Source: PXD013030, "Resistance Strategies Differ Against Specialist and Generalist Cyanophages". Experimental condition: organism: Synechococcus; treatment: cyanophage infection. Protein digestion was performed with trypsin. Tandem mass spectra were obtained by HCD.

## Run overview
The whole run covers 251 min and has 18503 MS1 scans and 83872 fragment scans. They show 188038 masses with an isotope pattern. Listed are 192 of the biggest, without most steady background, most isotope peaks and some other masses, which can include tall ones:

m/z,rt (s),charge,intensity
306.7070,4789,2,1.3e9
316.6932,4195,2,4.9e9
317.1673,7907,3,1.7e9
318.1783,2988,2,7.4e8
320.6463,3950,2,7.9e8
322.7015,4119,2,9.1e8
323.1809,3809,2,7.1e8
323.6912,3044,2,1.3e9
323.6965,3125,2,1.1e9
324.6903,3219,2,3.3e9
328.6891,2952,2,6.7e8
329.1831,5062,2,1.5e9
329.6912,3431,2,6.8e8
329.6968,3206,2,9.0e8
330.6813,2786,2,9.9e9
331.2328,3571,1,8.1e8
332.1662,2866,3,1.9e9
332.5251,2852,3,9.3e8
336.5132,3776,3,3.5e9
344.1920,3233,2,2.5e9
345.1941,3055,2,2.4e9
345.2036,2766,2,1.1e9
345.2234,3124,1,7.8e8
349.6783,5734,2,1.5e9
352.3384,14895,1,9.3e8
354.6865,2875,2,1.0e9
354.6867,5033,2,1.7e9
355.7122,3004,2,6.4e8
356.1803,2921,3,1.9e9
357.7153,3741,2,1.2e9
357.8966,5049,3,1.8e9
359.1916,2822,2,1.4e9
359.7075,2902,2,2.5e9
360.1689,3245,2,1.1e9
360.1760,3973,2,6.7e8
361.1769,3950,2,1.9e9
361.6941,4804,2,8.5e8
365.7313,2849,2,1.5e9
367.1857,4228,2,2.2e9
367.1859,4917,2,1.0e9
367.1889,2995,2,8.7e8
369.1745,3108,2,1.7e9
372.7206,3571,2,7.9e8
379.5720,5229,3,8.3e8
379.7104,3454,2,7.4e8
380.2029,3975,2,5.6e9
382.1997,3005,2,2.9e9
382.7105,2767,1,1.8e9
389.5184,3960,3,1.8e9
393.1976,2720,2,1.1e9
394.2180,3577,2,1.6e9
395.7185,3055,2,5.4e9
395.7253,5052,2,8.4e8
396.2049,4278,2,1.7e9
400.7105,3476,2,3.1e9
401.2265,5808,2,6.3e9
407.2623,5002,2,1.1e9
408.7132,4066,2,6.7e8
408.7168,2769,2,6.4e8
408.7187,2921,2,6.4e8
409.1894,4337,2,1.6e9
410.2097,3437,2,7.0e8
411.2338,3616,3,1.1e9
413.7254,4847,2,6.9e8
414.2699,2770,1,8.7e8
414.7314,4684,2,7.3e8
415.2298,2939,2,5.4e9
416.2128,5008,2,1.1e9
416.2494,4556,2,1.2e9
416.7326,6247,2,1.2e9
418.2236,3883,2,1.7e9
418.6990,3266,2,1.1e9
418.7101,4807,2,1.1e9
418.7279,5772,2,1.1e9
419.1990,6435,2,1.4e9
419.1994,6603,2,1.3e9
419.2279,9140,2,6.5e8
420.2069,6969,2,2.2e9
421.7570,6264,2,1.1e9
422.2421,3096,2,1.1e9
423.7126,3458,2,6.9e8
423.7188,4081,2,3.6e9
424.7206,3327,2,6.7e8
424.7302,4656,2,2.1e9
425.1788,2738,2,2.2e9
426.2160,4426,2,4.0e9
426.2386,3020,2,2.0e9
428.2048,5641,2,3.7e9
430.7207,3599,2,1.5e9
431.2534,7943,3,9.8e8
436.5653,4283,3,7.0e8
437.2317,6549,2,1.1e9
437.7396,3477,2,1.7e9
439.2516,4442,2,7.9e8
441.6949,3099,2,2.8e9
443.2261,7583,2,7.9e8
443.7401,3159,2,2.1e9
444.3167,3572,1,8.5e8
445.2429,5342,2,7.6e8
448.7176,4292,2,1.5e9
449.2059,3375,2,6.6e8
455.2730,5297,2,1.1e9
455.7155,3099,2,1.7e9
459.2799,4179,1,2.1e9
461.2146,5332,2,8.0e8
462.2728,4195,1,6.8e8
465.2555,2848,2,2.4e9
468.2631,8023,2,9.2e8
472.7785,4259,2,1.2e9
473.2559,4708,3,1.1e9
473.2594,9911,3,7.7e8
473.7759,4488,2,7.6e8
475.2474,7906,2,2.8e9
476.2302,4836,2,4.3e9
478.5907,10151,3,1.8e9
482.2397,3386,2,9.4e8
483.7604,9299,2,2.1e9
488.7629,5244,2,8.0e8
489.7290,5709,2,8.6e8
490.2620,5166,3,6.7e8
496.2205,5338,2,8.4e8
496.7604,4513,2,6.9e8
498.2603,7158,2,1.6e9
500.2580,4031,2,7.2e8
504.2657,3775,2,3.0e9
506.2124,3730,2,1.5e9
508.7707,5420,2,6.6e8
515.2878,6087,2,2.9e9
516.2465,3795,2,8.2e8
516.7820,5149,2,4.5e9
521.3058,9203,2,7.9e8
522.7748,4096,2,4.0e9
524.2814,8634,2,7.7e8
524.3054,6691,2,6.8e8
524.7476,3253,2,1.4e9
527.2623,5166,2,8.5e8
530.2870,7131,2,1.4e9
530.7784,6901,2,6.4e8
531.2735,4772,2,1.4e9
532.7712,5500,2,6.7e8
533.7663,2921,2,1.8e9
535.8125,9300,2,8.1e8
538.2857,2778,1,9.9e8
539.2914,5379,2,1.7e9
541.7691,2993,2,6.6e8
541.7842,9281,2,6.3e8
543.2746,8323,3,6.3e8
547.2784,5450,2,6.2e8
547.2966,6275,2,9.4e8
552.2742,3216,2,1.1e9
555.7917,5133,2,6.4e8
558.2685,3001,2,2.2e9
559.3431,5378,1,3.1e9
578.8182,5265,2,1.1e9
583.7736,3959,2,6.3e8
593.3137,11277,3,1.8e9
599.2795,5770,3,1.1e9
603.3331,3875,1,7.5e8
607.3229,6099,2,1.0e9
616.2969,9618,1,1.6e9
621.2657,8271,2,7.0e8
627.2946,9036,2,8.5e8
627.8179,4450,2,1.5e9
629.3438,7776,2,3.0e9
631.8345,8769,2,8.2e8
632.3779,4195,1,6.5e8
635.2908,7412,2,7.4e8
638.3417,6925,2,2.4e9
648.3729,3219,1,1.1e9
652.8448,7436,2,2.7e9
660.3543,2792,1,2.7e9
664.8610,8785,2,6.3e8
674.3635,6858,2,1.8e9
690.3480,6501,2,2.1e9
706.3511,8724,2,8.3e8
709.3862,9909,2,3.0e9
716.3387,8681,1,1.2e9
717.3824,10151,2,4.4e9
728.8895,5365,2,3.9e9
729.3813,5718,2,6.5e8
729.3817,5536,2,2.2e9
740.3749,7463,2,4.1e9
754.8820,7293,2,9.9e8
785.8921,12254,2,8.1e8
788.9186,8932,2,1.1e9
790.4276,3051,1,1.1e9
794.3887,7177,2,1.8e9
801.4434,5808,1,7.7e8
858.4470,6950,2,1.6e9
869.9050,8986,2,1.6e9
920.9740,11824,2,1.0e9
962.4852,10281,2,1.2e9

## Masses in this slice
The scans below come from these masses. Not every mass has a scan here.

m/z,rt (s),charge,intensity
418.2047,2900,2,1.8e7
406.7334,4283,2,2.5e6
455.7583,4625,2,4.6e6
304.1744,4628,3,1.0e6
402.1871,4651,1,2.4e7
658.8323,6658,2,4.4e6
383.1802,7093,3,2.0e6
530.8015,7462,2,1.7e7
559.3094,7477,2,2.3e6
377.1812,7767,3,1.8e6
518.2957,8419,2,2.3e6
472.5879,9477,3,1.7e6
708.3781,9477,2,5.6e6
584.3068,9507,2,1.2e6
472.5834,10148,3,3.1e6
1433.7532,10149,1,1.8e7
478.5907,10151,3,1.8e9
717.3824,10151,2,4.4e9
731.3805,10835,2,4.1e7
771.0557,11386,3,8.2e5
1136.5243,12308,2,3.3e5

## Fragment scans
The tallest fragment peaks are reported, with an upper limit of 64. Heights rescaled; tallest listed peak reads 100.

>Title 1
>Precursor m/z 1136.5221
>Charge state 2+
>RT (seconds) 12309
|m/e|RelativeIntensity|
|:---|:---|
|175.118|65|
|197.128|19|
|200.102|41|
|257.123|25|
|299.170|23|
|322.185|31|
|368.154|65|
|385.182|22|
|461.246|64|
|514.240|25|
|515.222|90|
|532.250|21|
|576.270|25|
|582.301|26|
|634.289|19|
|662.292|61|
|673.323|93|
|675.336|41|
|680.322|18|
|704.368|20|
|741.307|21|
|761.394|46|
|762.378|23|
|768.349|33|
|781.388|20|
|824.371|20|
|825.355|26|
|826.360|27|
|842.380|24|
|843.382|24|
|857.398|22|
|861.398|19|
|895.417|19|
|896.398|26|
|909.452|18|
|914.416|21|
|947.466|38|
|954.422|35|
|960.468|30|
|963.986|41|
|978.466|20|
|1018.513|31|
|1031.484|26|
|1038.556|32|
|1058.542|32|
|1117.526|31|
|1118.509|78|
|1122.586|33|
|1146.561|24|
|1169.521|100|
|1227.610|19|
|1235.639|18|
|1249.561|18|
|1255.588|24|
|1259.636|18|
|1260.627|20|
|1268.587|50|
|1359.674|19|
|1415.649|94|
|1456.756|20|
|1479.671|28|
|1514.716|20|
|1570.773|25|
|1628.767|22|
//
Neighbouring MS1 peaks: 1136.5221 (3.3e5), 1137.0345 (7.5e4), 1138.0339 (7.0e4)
Shortlist:
* VSVENDNVFVSQWTETDFR (confidence 99%)
Fragment annotation: y1 = 175.118, y2 = 322.185, b7-NH3 = 741.307, y6 = 768.349, b8 = 857.398, y7 = 954.422, y9 = 1169.521, y10 = 1268.587, y11 = 1415.649, y12 = 1514.716, y13 = 1628.767

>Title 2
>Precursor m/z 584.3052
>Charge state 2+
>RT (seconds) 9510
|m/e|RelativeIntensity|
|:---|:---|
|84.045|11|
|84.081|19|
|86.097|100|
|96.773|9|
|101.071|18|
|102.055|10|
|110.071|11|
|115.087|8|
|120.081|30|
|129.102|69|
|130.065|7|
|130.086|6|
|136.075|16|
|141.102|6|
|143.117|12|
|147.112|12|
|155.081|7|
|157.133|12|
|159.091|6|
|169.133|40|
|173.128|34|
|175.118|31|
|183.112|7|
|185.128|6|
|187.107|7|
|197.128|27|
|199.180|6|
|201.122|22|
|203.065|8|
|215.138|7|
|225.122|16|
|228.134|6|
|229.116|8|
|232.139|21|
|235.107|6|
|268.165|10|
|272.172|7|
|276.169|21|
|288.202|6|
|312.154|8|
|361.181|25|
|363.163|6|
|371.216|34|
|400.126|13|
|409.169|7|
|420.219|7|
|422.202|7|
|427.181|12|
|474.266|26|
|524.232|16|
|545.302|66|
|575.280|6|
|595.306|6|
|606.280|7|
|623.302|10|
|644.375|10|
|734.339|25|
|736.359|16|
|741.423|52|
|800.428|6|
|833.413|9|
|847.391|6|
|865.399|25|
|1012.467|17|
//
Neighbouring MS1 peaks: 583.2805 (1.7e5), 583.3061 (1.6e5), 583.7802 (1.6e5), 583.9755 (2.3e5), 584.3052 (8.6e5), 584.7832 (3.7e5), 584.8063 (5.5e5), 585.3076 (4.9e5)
Shortlist:
* (pyro)-QLSDPVALEGR (confidence 99%)
Fragment annotation: a1 = 84.045, imm. L/I = 86.097, imm. Q = 101.071, imm. E = 102.055, internal AL-CO = 157.133, internal LS-CO = 173.128, y1 = 175.118, internal LS-H2O = 183.112, internal AL = 185.128, a2 = 197.128, internal LS = 201.122, internal SD = 203.065, b2 = 225.122, y2 = 232.139, internal PVA = 268.165, b3 = 312.154, y3 = 361.181, y7²⁺ = 371.216, b4-H2O = 409.169, y8-NH3²⁺ = 420.219, b4 = 427.181, y4 = 474.266, b5 = 524.232, y5 = 545.302, a6 = 595.306, b6-NH3 = 606.280, b6 = 623.302, y6 = 644.375, y7 = 741.423

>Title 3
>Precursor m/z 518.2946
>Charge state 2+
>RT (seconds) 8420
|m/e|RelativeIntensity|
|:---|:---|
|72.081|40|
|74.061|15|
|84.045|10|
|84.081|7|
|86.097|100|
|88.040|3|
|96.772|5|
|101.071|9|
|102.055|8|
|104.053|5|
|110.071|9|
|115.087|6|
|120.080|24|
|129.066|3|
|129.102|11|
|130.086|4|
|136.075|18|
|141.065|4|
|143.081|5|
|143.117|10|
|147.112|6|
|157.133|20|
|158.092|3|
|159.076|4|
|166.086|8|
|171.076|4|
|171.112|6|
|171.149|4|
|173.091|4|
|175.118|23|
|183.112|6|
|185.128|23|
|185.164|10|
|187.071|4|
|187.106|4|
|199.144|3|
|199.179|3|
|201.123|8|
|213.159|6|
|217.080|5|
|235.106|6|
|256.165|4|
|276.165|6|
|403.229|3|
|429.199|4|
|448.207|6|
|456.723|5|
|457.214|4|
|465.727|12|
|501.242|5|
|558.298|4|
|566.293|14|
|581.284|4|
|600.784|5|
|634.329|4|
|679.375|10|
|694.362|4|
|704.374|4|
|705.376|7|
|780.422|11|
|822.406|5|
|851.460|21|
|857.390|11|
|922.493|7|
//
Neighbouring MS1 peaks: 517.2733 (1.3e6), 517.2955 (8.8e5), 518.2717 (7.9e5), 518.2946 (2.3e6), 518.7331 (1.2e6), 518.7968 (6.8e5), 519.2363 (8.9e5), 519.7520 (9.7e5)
Shortlist:
* LAATLYLDR (confidence 99%)
Fragment annotation: imm. T = 74.061, imm. L/I = 86.097, imm. D = 88.040, internal AA-CO = 115.087, imm. Y = 136.075, internal AA = 143.081, a2 = 157.133, y1-NH3 = 158.092, internal AT = 173.091, y1 = 175.118, b2 = 185.128, b3 = 256.165, y3 = 403.229, y4 = 566.293, y5 = 679.375, y6 = 780.422, y7 = 851.460, y8 = 922.493

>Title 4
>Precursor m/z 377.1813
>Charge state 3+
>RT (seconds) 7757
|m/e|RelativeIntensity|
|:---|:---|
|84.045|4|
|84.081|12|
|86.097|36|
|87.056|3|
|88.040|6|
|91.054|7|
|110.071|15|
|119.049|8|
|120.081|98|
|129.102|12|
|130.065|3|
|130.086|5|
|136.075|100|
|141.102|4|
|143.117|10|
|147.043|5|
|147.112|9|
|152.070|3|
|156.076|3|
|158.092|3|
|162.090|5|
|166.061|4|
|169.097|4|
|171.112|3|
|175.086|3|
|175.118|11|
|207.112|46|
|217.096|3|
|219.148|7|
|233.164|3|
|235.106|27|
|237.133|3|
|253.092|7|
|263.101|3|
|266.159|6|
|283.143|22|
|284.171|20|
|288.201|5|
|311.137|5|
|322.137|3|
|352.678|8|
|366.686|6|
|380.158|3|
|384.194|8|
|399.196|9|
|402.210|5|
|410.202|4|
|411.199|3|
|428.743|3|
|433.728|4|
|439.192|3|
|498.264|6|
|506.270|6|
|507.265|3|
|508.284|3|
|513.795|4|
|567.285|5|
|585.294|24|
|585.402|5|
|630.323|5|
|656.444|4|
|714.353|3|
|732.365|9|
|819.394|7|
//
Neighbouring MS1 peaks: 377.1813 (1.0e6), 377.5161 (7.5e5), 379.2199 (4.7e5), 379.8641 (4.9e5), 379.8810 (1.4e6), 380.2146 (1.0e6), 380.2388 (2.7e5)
Shortlist:
* YFSFSVDHK (confidence 99%)
Fragment annotation: imm. K-NH3 = 84.081, imm. D = 88.040, imm. H = 110.071, imm. F = 120.081, y1-H2O = 129.102, y1-NH3 = 130.086, imm. Y = 136.075, y1 = 147.112, internal FS-CO = 207.112, internal FS-H2O = 217.096, internal FS = 235.106, internal DH = 253.092, y2-H2O = 266.159, a2 = 283.143, y2 = 284.171, b2 = 311.137, internal SFS = 322.137, y6²⁺ = 366.686, b3-H2O = 380.158, y3 = 399.196, y7²⁺ = 410.202, internal SVDH = 439.192, y4 = 498.264, y5-H2O = 567.285, y5 = 585.294, y6-H2O = 714.353, y6 = 732.365, y7 = 819.394

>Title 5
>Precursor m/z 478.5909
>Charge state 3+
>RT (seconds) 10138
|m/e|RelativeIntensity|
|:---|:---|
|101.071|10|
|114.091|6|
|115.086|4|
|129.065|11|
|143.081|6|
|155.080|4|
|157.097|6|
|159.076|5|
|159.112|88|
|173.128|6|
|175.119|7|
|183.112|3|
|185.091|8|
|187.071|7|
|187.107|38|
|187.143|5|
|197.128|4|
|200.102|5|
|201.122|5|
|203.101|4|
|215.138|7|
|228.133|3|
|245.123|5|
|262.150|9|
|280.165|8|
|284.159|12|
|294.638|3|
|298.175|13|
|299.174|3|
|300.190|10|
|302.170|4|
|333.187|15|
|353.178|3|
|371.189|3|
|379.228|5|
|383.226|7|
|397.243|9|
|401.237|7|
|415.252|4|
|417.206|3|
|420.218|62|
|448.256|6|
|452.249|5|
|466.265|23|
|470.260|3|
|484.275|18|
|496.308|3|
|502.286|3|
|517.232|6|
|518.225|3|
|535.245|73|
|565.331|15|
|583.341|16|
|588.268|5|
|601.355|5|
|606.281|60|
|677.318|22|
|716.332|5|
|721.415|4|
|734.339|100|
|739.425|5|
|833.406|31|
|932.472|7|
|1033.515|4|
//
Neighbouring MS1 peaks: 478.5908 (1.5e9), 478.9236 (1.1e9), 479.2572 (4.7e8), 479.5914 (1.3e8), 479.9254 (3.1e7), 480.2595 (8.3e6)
Shortlist:
* SVITTVVGAADSASR (confidence 99%)
Fragment annotation: internal GA-CO = 101.071, internal AA-CO = 115.086, internal GA = 129.065, internal AA = 143.081, internal VG = 157.097, internal SA = 159.076, a2 = 159.112, internal TV-CO = 173.128, y1 = 175.119, internal TV-H2O = 183.112, internal TT-H2O = 185.091, internal AD = 187.071, b2 = 187.107, internal IT-CO = 187.143, internal IT-H2O = 197.128, internal GAA = 200.102, internal TV = 201.122, internal TT = 203.101, internal IT = 215.138, internal VGA = 228.133, y2-NH3 = 245.123, y2 = 262.150, internal TTV-H2O = 284.159, y6-H2O²⁺ = 294.638, b3 = 300.190, internal TTV = 302.170, y3 = 333.187, b4-H2O = 383.226, b4 = 401.237, internal VITT = 415.252, y9²⁺ = 417.206, y4 = 420.218, b5-H2O = 484.275, b5 = 502.286, y5-H2O = 517.232, y5 = 535.245, b6-H2O = 583.341, y6-H2O = 588.268, b6 = 601.355, y6 = 606.281, y7 = 677.318, y8-H2O = 716.332, y8 = 734.339, b8-H2O = 739.425, y9 = 833.406, y10 = 932.472, y11 = 1033.515

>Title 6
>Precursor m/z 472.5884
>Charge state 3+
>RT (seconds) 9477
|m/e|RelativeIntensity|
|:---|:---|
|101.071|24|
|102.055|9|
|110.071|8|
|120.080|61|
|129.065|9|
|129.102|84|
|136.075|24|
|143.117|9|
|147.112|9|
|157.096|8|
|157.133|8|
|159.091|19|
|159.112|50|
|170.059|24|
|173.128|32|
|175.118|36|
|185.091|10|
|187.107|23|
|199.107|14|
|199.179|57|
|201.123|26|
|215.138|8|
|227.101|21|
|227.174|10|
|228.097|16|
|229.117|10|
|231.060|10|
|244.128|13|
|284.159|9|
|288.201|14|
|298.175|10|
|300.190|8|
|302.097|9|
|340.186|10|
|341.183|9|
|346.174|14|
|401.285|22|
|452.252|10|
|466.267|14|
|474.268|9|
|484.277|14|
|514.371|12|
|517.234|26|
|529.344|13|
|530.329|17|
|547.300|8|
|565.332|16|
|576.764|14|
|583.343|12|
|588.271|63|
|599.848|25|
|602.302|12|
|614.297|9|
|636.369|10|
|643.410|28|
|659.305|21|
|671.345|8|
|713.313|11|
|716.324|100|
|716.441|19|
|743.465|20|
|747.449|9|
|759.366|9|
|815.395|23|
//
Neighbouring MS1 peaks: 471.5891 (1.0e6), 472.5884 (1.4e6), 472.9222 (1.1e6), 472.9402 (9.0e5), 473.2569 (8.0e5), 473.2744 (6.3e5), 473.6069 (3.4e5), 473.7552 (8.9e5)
Shortlist:
* SVITTVVGAAD(-h2o)SASR (confidence 40%)
* SVITTVVGAADSAS(-h2o)R (confidence 25%)
* SVITTVVGAADS(-h2o)ASR (confidence 25%)
Fragment annotation (top candidate): a2 = 159.112, y1 = 175.118, b2 = 187.107, b3 = 300.190, b5-H2O = 484.277, y5 = 517.234, b6-H2O = 583.343, y6 = 588.271, y7 = 659.305, y8 = 716.324, y9 = 815.395

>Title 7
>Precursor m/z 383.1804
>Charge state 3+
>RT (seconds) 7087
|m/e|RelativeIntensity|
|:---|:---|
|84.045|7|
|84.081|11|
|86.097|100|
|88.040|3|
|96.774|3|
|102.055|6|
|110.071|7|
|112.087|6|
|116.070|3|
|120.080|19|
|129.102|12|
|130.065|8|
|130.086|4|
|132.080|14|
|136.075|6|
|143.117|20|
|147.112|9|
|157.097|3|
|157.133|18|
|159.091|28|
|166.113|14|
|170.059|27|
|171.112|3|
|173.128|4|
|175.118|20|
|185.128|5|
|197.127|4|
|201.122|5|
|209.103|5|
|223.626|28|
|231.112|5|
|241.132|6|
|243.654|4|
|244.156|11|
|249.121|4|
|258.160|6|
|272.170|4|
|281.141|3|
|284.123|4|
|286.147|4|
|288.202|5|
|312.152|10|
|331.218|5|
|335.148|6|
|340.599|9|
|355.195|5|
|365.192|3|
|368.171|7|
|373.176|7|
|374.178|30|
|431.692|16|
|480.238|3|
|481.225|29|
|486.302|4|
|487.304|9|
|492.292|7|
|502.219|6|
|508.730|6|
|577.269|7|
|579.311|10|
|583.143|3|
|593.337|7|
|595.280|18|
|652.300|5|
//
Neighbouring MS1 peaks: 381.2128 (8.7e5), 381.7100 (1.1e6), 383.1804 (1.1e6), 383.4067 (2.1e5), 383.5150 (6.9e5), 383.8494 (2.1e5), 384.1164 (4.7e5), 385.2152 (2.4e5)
Shortlist:
* WVDWDDRR (confidence 99%)
Fragment annotation: imm. D = 88.040, imm. R-NH3 = 112.087, imm. W = 159.091, y2²⁺ = 166.113, y1 = 175.118, y3²⁺ = 223.626, a2 = 258.160, y4²⁺ = 281.141, y2 = 331.218, y5²⁺ = 374.178, y6²⁺ = 431.692, y7²⁺ = 481.225

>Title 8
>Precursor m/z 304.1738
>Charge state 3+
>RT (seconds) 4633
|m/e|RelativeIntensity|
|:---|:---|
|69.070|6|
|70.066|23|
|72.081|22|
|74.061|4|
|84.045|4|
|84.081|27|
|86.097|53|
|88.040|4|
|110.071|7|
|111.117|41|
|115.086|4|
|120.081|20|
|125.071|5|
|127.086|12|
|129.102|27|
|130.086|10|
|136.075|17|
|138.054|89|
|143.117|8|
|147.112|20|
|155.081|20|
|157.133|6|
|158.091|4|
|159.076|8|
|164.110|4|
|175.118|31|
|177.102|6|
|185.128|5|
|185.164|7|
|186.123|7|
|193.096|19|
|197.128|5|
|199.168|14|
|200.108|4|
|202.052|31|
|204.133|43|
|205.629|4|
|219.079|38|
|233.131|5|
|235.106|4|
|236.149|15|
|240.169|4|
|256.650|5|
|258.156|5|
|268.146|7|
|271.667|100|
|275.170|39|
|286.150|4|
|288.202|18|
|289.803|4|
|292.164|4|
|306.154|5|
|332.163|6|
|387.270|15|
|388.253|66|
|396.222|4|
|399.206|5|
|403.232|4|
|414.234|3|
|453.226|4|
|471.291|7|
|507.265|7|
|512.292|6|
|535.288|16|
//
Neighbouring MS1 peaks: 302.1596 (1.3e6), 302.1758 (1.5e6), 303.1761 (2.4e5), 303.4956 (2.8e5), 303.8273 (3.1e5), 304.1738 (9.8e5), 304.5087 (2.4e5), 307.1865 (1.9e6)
Shortlist:
* DALVLHSR (confidence 90%)
Fragment annotation: imm. V = 72.081, imm. L/I = 86.097, a1 = 88.040, imm. H = 110.071, y1-NH3 = 158.091, a2 = 159.076, y1 = 175.118, y3²⁺ = 200.108, y4²⁺ = 256.650, y3 = 399.206, y4 = 512.292

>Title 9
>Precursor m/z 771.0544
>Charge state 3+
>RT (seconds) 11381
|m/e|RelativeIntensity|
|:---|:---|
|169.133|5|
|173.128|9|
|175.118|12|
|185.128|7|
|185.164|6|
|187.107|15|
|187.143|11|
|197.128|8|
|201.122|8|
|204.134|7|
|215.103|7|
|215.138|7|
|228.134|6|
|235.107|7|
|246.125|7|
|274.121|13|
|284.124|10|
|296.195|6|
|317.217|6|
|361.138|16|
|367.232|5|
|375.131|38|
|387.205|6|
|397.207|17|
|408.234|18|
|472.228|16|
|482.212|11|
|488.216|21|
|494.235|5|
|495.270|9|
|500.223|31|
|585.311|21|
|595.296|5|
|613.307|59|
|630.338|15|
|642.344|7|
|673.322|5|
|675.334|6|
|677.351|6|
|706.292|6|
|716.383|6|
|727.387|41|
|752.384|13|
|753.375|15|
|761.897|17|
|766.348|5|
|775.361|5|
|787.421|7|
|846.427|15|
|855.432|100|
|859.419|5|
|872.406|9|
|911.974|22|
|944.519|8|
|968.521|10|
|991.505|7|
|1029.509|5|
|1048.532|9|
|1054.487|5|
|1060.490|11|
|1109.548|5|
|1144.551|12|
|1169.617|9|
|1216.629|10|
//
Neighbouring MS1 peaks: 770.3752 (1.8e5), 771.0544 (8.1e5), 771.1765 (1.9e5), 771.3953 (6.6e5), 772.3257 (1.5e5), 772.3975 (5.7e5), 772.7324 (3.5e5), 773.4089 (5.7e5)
Shortlist:
* DVC(cam)LIPTSAHGTNPASAVMAGLK via the M+1 peak (confidence 90%)
Fragment annotation: a2 = 187.107, b2 = 215.103, y3 = 317.217, b3 = 375.131, internal C(cam)LI = 387.205, b4 = 488.216, internal PTSAH = 494.235, y14²⁺ = 677.351, y18-H2O²⁺ = 846.427, y18²⁺ = 855.432, y19²⁺ = 911.974, y10 = 944.519, y20²⁺ = 968.521, y21²⁺ = 1048.532, y13 = 1216.629

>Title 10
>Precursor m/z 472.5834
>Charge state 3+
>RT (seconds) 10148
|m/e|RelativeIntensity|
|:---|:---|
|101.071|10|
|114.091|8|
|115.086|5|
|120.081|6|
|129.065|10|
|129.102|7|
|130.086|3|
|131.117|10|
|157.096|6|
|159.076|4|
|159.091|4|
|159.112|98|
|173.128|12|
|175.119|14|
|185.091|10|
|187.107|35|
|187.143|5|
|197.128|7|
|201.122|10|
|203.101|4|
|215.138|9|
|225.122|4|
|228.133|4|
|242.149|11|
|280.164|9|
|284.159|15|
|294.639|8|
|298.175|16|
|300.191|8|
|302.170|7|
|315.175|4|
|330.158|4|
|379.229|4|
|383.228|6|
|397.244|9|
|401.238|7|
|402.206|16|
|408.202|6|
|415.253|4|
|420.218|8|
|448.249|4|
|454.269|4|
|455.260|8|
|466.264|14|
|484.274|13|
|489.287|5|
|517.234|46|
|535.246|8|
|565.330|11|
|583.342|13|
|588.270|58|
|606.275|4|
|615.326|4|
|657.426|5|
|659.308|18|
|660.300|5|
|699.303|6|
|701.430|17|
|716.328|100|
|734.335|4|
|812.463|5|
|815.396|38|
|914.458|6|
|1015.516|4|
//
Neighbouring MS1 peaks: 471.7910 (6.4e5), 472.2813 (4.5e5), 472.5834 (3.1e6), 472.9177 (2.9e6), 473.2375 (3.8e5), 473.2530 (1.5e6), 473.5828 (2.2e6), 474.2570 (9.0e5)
Shortlist: unknown

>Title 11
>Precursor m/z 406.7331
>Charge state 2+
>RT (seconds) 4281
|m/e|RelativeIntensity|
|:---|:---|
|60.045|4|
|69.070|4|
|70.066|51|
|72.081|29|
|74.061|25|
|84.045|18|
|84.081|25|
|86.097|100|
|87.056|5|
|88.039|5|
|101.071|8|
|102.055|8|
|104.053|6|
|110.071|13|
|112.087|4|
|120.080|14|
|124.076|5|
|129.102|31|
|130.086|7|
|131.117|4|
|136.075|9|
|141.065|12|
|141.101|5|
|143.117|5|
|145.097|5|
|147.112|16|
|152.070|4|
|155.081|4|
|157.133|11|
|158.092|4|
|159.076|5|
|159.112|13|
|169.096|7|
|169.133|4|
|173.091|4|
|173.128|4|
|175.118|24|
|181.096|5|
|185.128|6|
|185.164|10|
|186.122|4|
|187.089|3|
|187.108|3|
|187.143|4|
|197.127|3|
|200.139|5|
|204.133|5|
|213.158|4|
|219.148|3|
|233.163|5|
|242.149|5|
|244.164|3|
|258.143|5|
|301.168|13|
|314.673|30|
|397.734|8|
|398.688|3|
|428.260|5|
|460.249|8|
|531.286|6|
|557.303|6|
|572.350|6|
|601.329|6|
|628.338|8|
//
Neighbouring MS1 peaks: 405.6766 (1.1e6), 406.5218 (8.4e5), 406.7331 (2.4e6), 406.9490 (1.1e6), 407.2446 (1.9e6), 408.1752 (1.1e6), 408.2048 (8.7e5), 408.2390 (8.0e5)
Shortlist:
* IAPADAVR (confidence 65%)
* ALPENLR (confidence 30%)
Fragment annotation (top candidate): imm. P = 70.066, imm. V = 72.081, imm. L/I = 86.097, imm. D = 88.039, imm. R-NH3 = 112.087, internal AP-CO = 141.101, a2 = 157.133, y1-NH3 = 158.092, internal AP = 169.096, y1 = 175.118, b2 = 185.128, y6²⁺ = 314.673, y4 = 460.249, y5 = 531.286, y6 = 628.338

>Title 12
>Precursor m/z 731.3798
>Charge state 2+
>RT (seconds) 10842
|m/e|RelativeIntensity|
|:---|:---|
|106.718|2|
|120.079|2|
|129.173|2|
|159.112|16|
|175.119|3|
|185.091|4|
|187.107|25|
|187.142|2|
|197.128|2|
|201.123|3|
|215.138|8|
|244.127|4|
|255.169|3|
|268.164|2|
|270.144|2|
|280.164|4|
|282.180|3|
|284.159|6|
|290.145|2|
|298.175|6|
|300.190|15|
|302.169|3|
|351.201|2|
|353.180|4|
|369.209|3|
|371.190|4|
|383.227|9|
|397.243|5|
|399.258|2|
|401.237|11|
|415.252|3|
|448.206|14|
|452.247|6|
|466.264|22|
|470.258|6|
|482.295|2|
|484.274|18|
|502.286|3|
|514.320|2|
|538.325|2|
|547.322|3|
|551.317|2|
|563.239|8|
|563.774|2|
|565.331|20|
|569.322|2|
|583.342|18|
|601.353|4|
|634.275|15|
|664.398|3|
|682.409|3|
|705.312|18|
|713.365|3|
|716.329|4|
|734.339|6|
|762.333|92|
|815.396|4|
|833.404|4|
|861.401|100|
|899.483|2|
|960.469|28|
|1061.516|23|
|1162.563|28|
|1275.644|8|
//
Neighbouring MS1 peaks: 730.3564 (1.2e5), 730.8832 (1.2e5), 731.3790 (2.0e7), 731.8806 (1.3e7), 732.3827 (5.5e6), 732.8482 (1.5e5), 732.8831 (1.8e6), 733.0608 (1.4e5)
Compared with scan 5, this peptide measures about 27.99 Da heavier. The peaks in common include scan 5's b2, b3, b4, b5, b6 and y1. Moved by the same mass: scan 5's y2 to 290.145, y5 to 563.239, y6 to 634.275, y7 to 705.312, y8 to 762.333.
Shortlist:
* SVITTVVGAADSAS(fo)R (confidence 80%)
* SVITTVVGAADS(fo)ASR (confidence 5%)
Fragment annotation (top candidate): a2 = 159.112, y1 = 175.119, b2 = 187.107, internal IT-CO = 187.142, internal IT-H2O = 197.128, internal TV = 201.123, internal IT = 215.138, b3-H2O = 282.180, internal TTV-H2O = 284.159, y2 = 290.145, b3 = 300.190, internal TTV = 302.169, b4-H2O = 383.227, b4 = 401.237, internal VITT = 415.252, b5-H2O = 484.274, b5 = 502.286, y5 = 563.239, b6-H2O = 583.342, b6 = 601.353, y6 = 634.275, b7-H2O = 682.409, y7 = 705.312, y8 = 762.333, y9 = 861.401, y10 = 960.469, y11 = 1061.516, y12 = 1162.563, y13 = 1275.644

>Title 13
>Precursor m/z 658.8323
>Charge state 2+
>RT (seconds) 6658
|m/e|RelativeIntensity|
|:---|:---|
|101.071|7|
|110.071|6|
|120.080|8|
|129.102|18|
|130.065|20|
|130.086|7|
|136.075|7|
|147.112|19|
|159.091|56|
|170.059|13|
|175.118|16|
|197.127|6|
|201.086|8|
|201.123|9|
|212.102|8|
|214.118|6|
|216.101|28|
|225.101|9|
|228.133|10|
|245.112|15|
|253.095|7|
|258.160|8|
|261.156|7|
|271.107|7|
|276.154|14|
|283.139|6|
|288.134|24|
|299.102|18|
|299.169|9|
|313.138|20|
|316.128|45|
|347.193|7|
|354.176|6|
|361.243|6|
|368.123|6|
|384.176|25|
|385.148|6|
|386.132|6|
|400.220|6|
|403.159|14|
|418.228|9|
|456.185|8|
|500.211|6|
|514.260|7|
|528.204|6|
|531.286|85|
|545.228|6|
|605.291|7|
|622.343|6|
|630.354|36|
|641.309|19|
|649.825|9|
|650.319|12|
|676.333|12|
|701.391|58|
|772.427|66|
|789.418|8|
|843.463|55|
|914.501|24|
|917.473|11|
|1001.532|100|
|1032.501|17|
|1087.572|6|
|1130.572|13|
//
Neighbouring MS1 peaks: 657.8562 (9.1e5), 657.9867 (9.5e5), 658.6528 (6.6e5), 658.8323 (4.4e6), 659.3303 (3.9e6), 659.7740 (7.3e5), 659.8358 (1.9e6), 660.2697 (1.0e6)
Shortlist:
* WESAAAAVPTGTR (confidence 99%)
Fragment annotation: imm. W = 159.091, y1 = 175.118, internal VP = 197.127, internal AAA = 214.118, a2 = 288.134, b2 = 316.128, b3-H2O = 385.148, b3 = 403.159, b4-H2O = 456.185, y5-NH3 = 514.260, y5 = 531.286, b5 = 545.228, y6 = 630.354, parent-H2O²⁺ = 649.825, parent-NH3²⁺ = 650.319, y7 = 701.391, y8 = 772.427, y9 = 843.463, y10 = 914.501, y11 = 1001.532, y12 = 1130.572

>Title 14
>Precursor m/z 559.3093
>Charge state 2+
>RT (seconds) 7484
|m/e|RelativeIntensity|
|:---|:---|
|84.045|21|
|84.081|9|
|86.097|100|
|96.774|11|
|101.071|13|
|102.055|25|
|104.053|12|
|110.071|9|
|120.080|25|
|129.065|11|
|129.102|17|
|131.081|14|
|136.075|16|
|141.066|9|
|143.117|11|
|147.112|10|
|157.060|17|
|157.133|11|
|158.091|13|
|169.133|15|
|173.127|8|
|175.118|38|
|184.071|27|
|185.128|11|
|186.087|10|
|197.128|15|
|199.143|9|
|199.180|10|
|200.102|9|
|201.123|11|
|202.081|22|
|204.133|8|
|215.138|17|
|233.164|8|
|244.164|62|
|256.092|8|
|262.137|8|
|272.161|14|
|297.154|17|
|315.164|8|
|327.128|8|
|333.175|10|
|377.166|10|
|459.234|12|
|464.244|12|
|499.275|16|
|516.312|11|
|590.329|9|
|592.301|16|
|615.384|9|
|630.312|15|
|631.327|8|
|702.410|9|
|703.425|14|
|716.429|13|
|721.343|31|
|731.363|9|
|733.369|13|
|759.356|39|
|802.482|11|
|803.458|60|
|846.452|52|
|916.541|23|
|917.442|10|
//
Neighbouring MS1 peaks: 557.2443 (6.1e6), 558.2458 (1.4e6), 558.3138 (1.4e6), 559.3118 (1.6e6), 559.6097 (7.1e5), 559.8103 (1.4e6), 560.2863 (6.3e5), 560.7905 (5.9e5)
Shortlist:
* (cam)-GSISTVELVR (confidence 35%)
* anything else (confidence 65%)
Fragment annotation: imm. E-H2O = 84.045, imm. L/I = 86.097, imm. E = 102.055, y1-NH3 = 158.091, y1 = 175.118, b2-H2O = 184.071, b2 = 202.081, b3-H2O = 297.154, b3 = 315.164, y4 = 516.312, y5 = 615.384, y6 = 716.429, y7 = 803.458, y8 = 916.541

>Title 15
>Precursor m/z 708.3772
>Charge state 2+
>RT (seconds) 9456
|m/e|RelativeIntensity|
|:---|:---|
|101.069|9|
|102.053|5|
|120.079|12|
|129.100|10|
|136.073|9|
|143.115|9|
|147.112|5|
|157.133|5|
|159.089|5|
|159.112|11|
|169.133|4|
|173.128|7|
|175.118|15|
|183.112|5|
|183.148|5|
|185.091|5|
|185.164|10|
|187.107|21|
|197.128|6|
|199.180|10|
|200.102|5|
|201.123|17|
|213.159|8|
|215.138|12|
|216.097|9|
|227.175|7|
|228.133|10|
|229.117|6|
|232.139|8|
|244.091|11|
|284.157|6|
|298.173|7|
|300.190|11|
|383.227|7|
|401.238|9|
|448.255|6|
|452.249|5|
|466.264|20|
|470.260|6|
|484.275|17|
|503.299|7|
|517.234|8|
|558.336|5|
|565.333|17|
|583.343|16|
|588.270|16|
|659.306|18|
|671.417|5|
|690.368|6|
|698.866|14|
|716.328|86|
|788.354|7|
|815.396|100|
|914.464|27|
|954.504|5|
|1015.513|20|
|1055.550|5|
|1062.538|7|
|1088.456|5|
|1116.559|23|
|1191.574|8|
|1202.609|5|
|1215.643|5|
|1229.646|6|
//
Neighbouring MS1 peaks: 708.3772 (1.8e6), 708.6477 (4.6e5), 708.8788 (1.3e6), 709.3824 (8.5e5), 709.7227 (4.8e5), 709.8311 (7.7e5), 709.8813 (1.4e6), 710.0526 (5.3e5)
Shortlist:
* SVITTVVGAAD(-h2o)SASR (confidence 40%)
* SVITTVVGAADSAS(-h2o)R (confidence 25%)
* SVITTVVGAADS(-h2o)ASR (confidence 25%)
Fragment annotation (top candidate): a2 = 159.112, internal TV-CO = 173.128, y1 = 175.118, internal TV-H2O = 183.112, internal VI-CO = 185.164, b2 = 187.107, internal IT-H2O = 197.128, internal GAA = 200.102, internal TV = 201.123, internal VI = 213.159, internal IT = 215.138, internal VGA = 228.133, b3 = 300.190, b4-H2O = 383.227, b4 = 401.238, b5-H2O = 484.275, y5 = 517.234, b6-H2O = 583.343, y6 = 588.270, y7 = 659.306, y8 = 716.328, y9 = 815.396, y10 = 914.464, y11 = 1015.513, y12 = 1116.559, y13 = 1229.646

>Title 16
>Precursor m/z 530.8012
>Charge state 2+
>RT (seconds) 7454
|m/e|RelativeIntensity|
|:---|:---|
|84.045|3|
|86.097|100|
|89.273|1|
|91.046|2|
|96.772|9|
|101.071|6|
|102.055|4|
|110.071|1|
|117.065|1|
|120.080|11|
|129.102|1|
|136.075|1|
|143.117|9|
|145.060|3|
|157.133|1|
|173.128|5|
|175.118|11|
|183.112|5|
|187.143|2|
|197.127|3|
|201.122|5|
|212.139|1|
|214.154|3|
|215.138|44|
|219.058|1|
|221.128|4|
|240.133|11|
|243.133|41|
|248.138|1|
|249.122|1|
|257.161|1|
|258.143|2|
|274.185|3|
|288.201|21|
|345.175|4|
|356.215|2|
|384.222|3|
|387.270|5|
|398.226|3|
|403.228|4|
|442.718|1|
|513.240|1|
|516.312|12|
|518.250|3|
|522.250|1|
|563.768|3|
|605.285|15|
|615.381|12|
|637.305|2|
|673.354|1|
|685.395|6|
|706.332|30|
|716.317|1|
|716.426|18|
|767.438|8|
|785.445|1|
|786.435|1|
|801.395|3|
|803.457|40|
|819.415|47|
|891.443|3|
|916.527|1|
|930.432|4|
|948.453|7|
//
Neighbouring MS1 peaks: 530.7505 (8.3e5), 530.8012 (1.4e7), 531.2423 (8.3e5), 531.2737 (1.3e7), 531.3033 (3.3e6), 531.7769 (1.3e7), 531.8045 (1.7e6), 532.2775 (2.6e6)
Shortlist:
* GSISTVELVR (confidence 99%)
Fragment annotation: imm. E-H2O = 84.045, imm. L/I = 86.097, imm. E = 102.055, a2 = 117.065, b2 = 145.060, y1 = 175.118, b3-H2O = 240.133, y2-NH3 = 257.161, b3 = 258.143, y2 = 274.185, b4 = 345.175, y3 = 387.270, y4 = 516.312, y5 = 615.381, y6 = 716.426, y7-H2O = 785.445, y7-NH3 = 786.435, y7 = 803.457
Apparently also in the isolation window: LELTSDDLR, charge 2, m/z 531.27; its peaks: b2 = 243.133, y2 = 288.201, b3 = 356.215, y3 = 403.228, y4 = 518.250, y5 = 605.285, y6 = 706.332, y7 = 819.415, y8 = 948.453

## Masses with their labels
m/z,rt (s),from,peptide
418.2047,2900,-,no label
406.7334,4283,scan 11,IAPADAVR (uncertain)
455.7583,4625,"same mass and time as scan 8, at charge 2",DALVLHSR
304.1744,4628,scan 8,DALVLHSR
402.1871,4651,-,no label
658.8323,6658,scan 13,WESAAAAVPTGTR
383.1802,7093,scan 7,WVDWDDRR
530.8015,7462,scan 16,GSISTVELVR
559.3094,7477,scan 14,(cam)-GSISTVELVR (only a guess)
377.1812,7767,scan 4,YFSFSVDHK
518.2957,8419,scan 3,LAATLYLDR
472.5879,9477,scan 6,SVITTVVGAAD(-h2o)SASR (site uncertain)
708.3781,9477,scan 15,SVITTVVGAAD(-h2o)SASR (site uncertain)
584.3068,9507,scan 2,(pyro)-QLSDPVALEGR
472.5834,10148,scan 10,no label
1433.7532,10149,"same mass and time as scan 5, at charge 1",SVITTVVGAADSASR
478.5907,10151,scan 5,SVITTVVGAADSASR
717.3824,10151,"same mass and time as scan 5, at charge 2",SVITTVVGAADSASR
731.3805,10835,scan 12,SVITTVVGAADSAS(fo)R (site uncertain)
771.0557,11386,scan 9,DVC(cam)LIPTSAHGTNPASAVMAGLK via the M+1 peak
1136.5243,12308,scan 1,VSVENDNVFVSQWTETDFR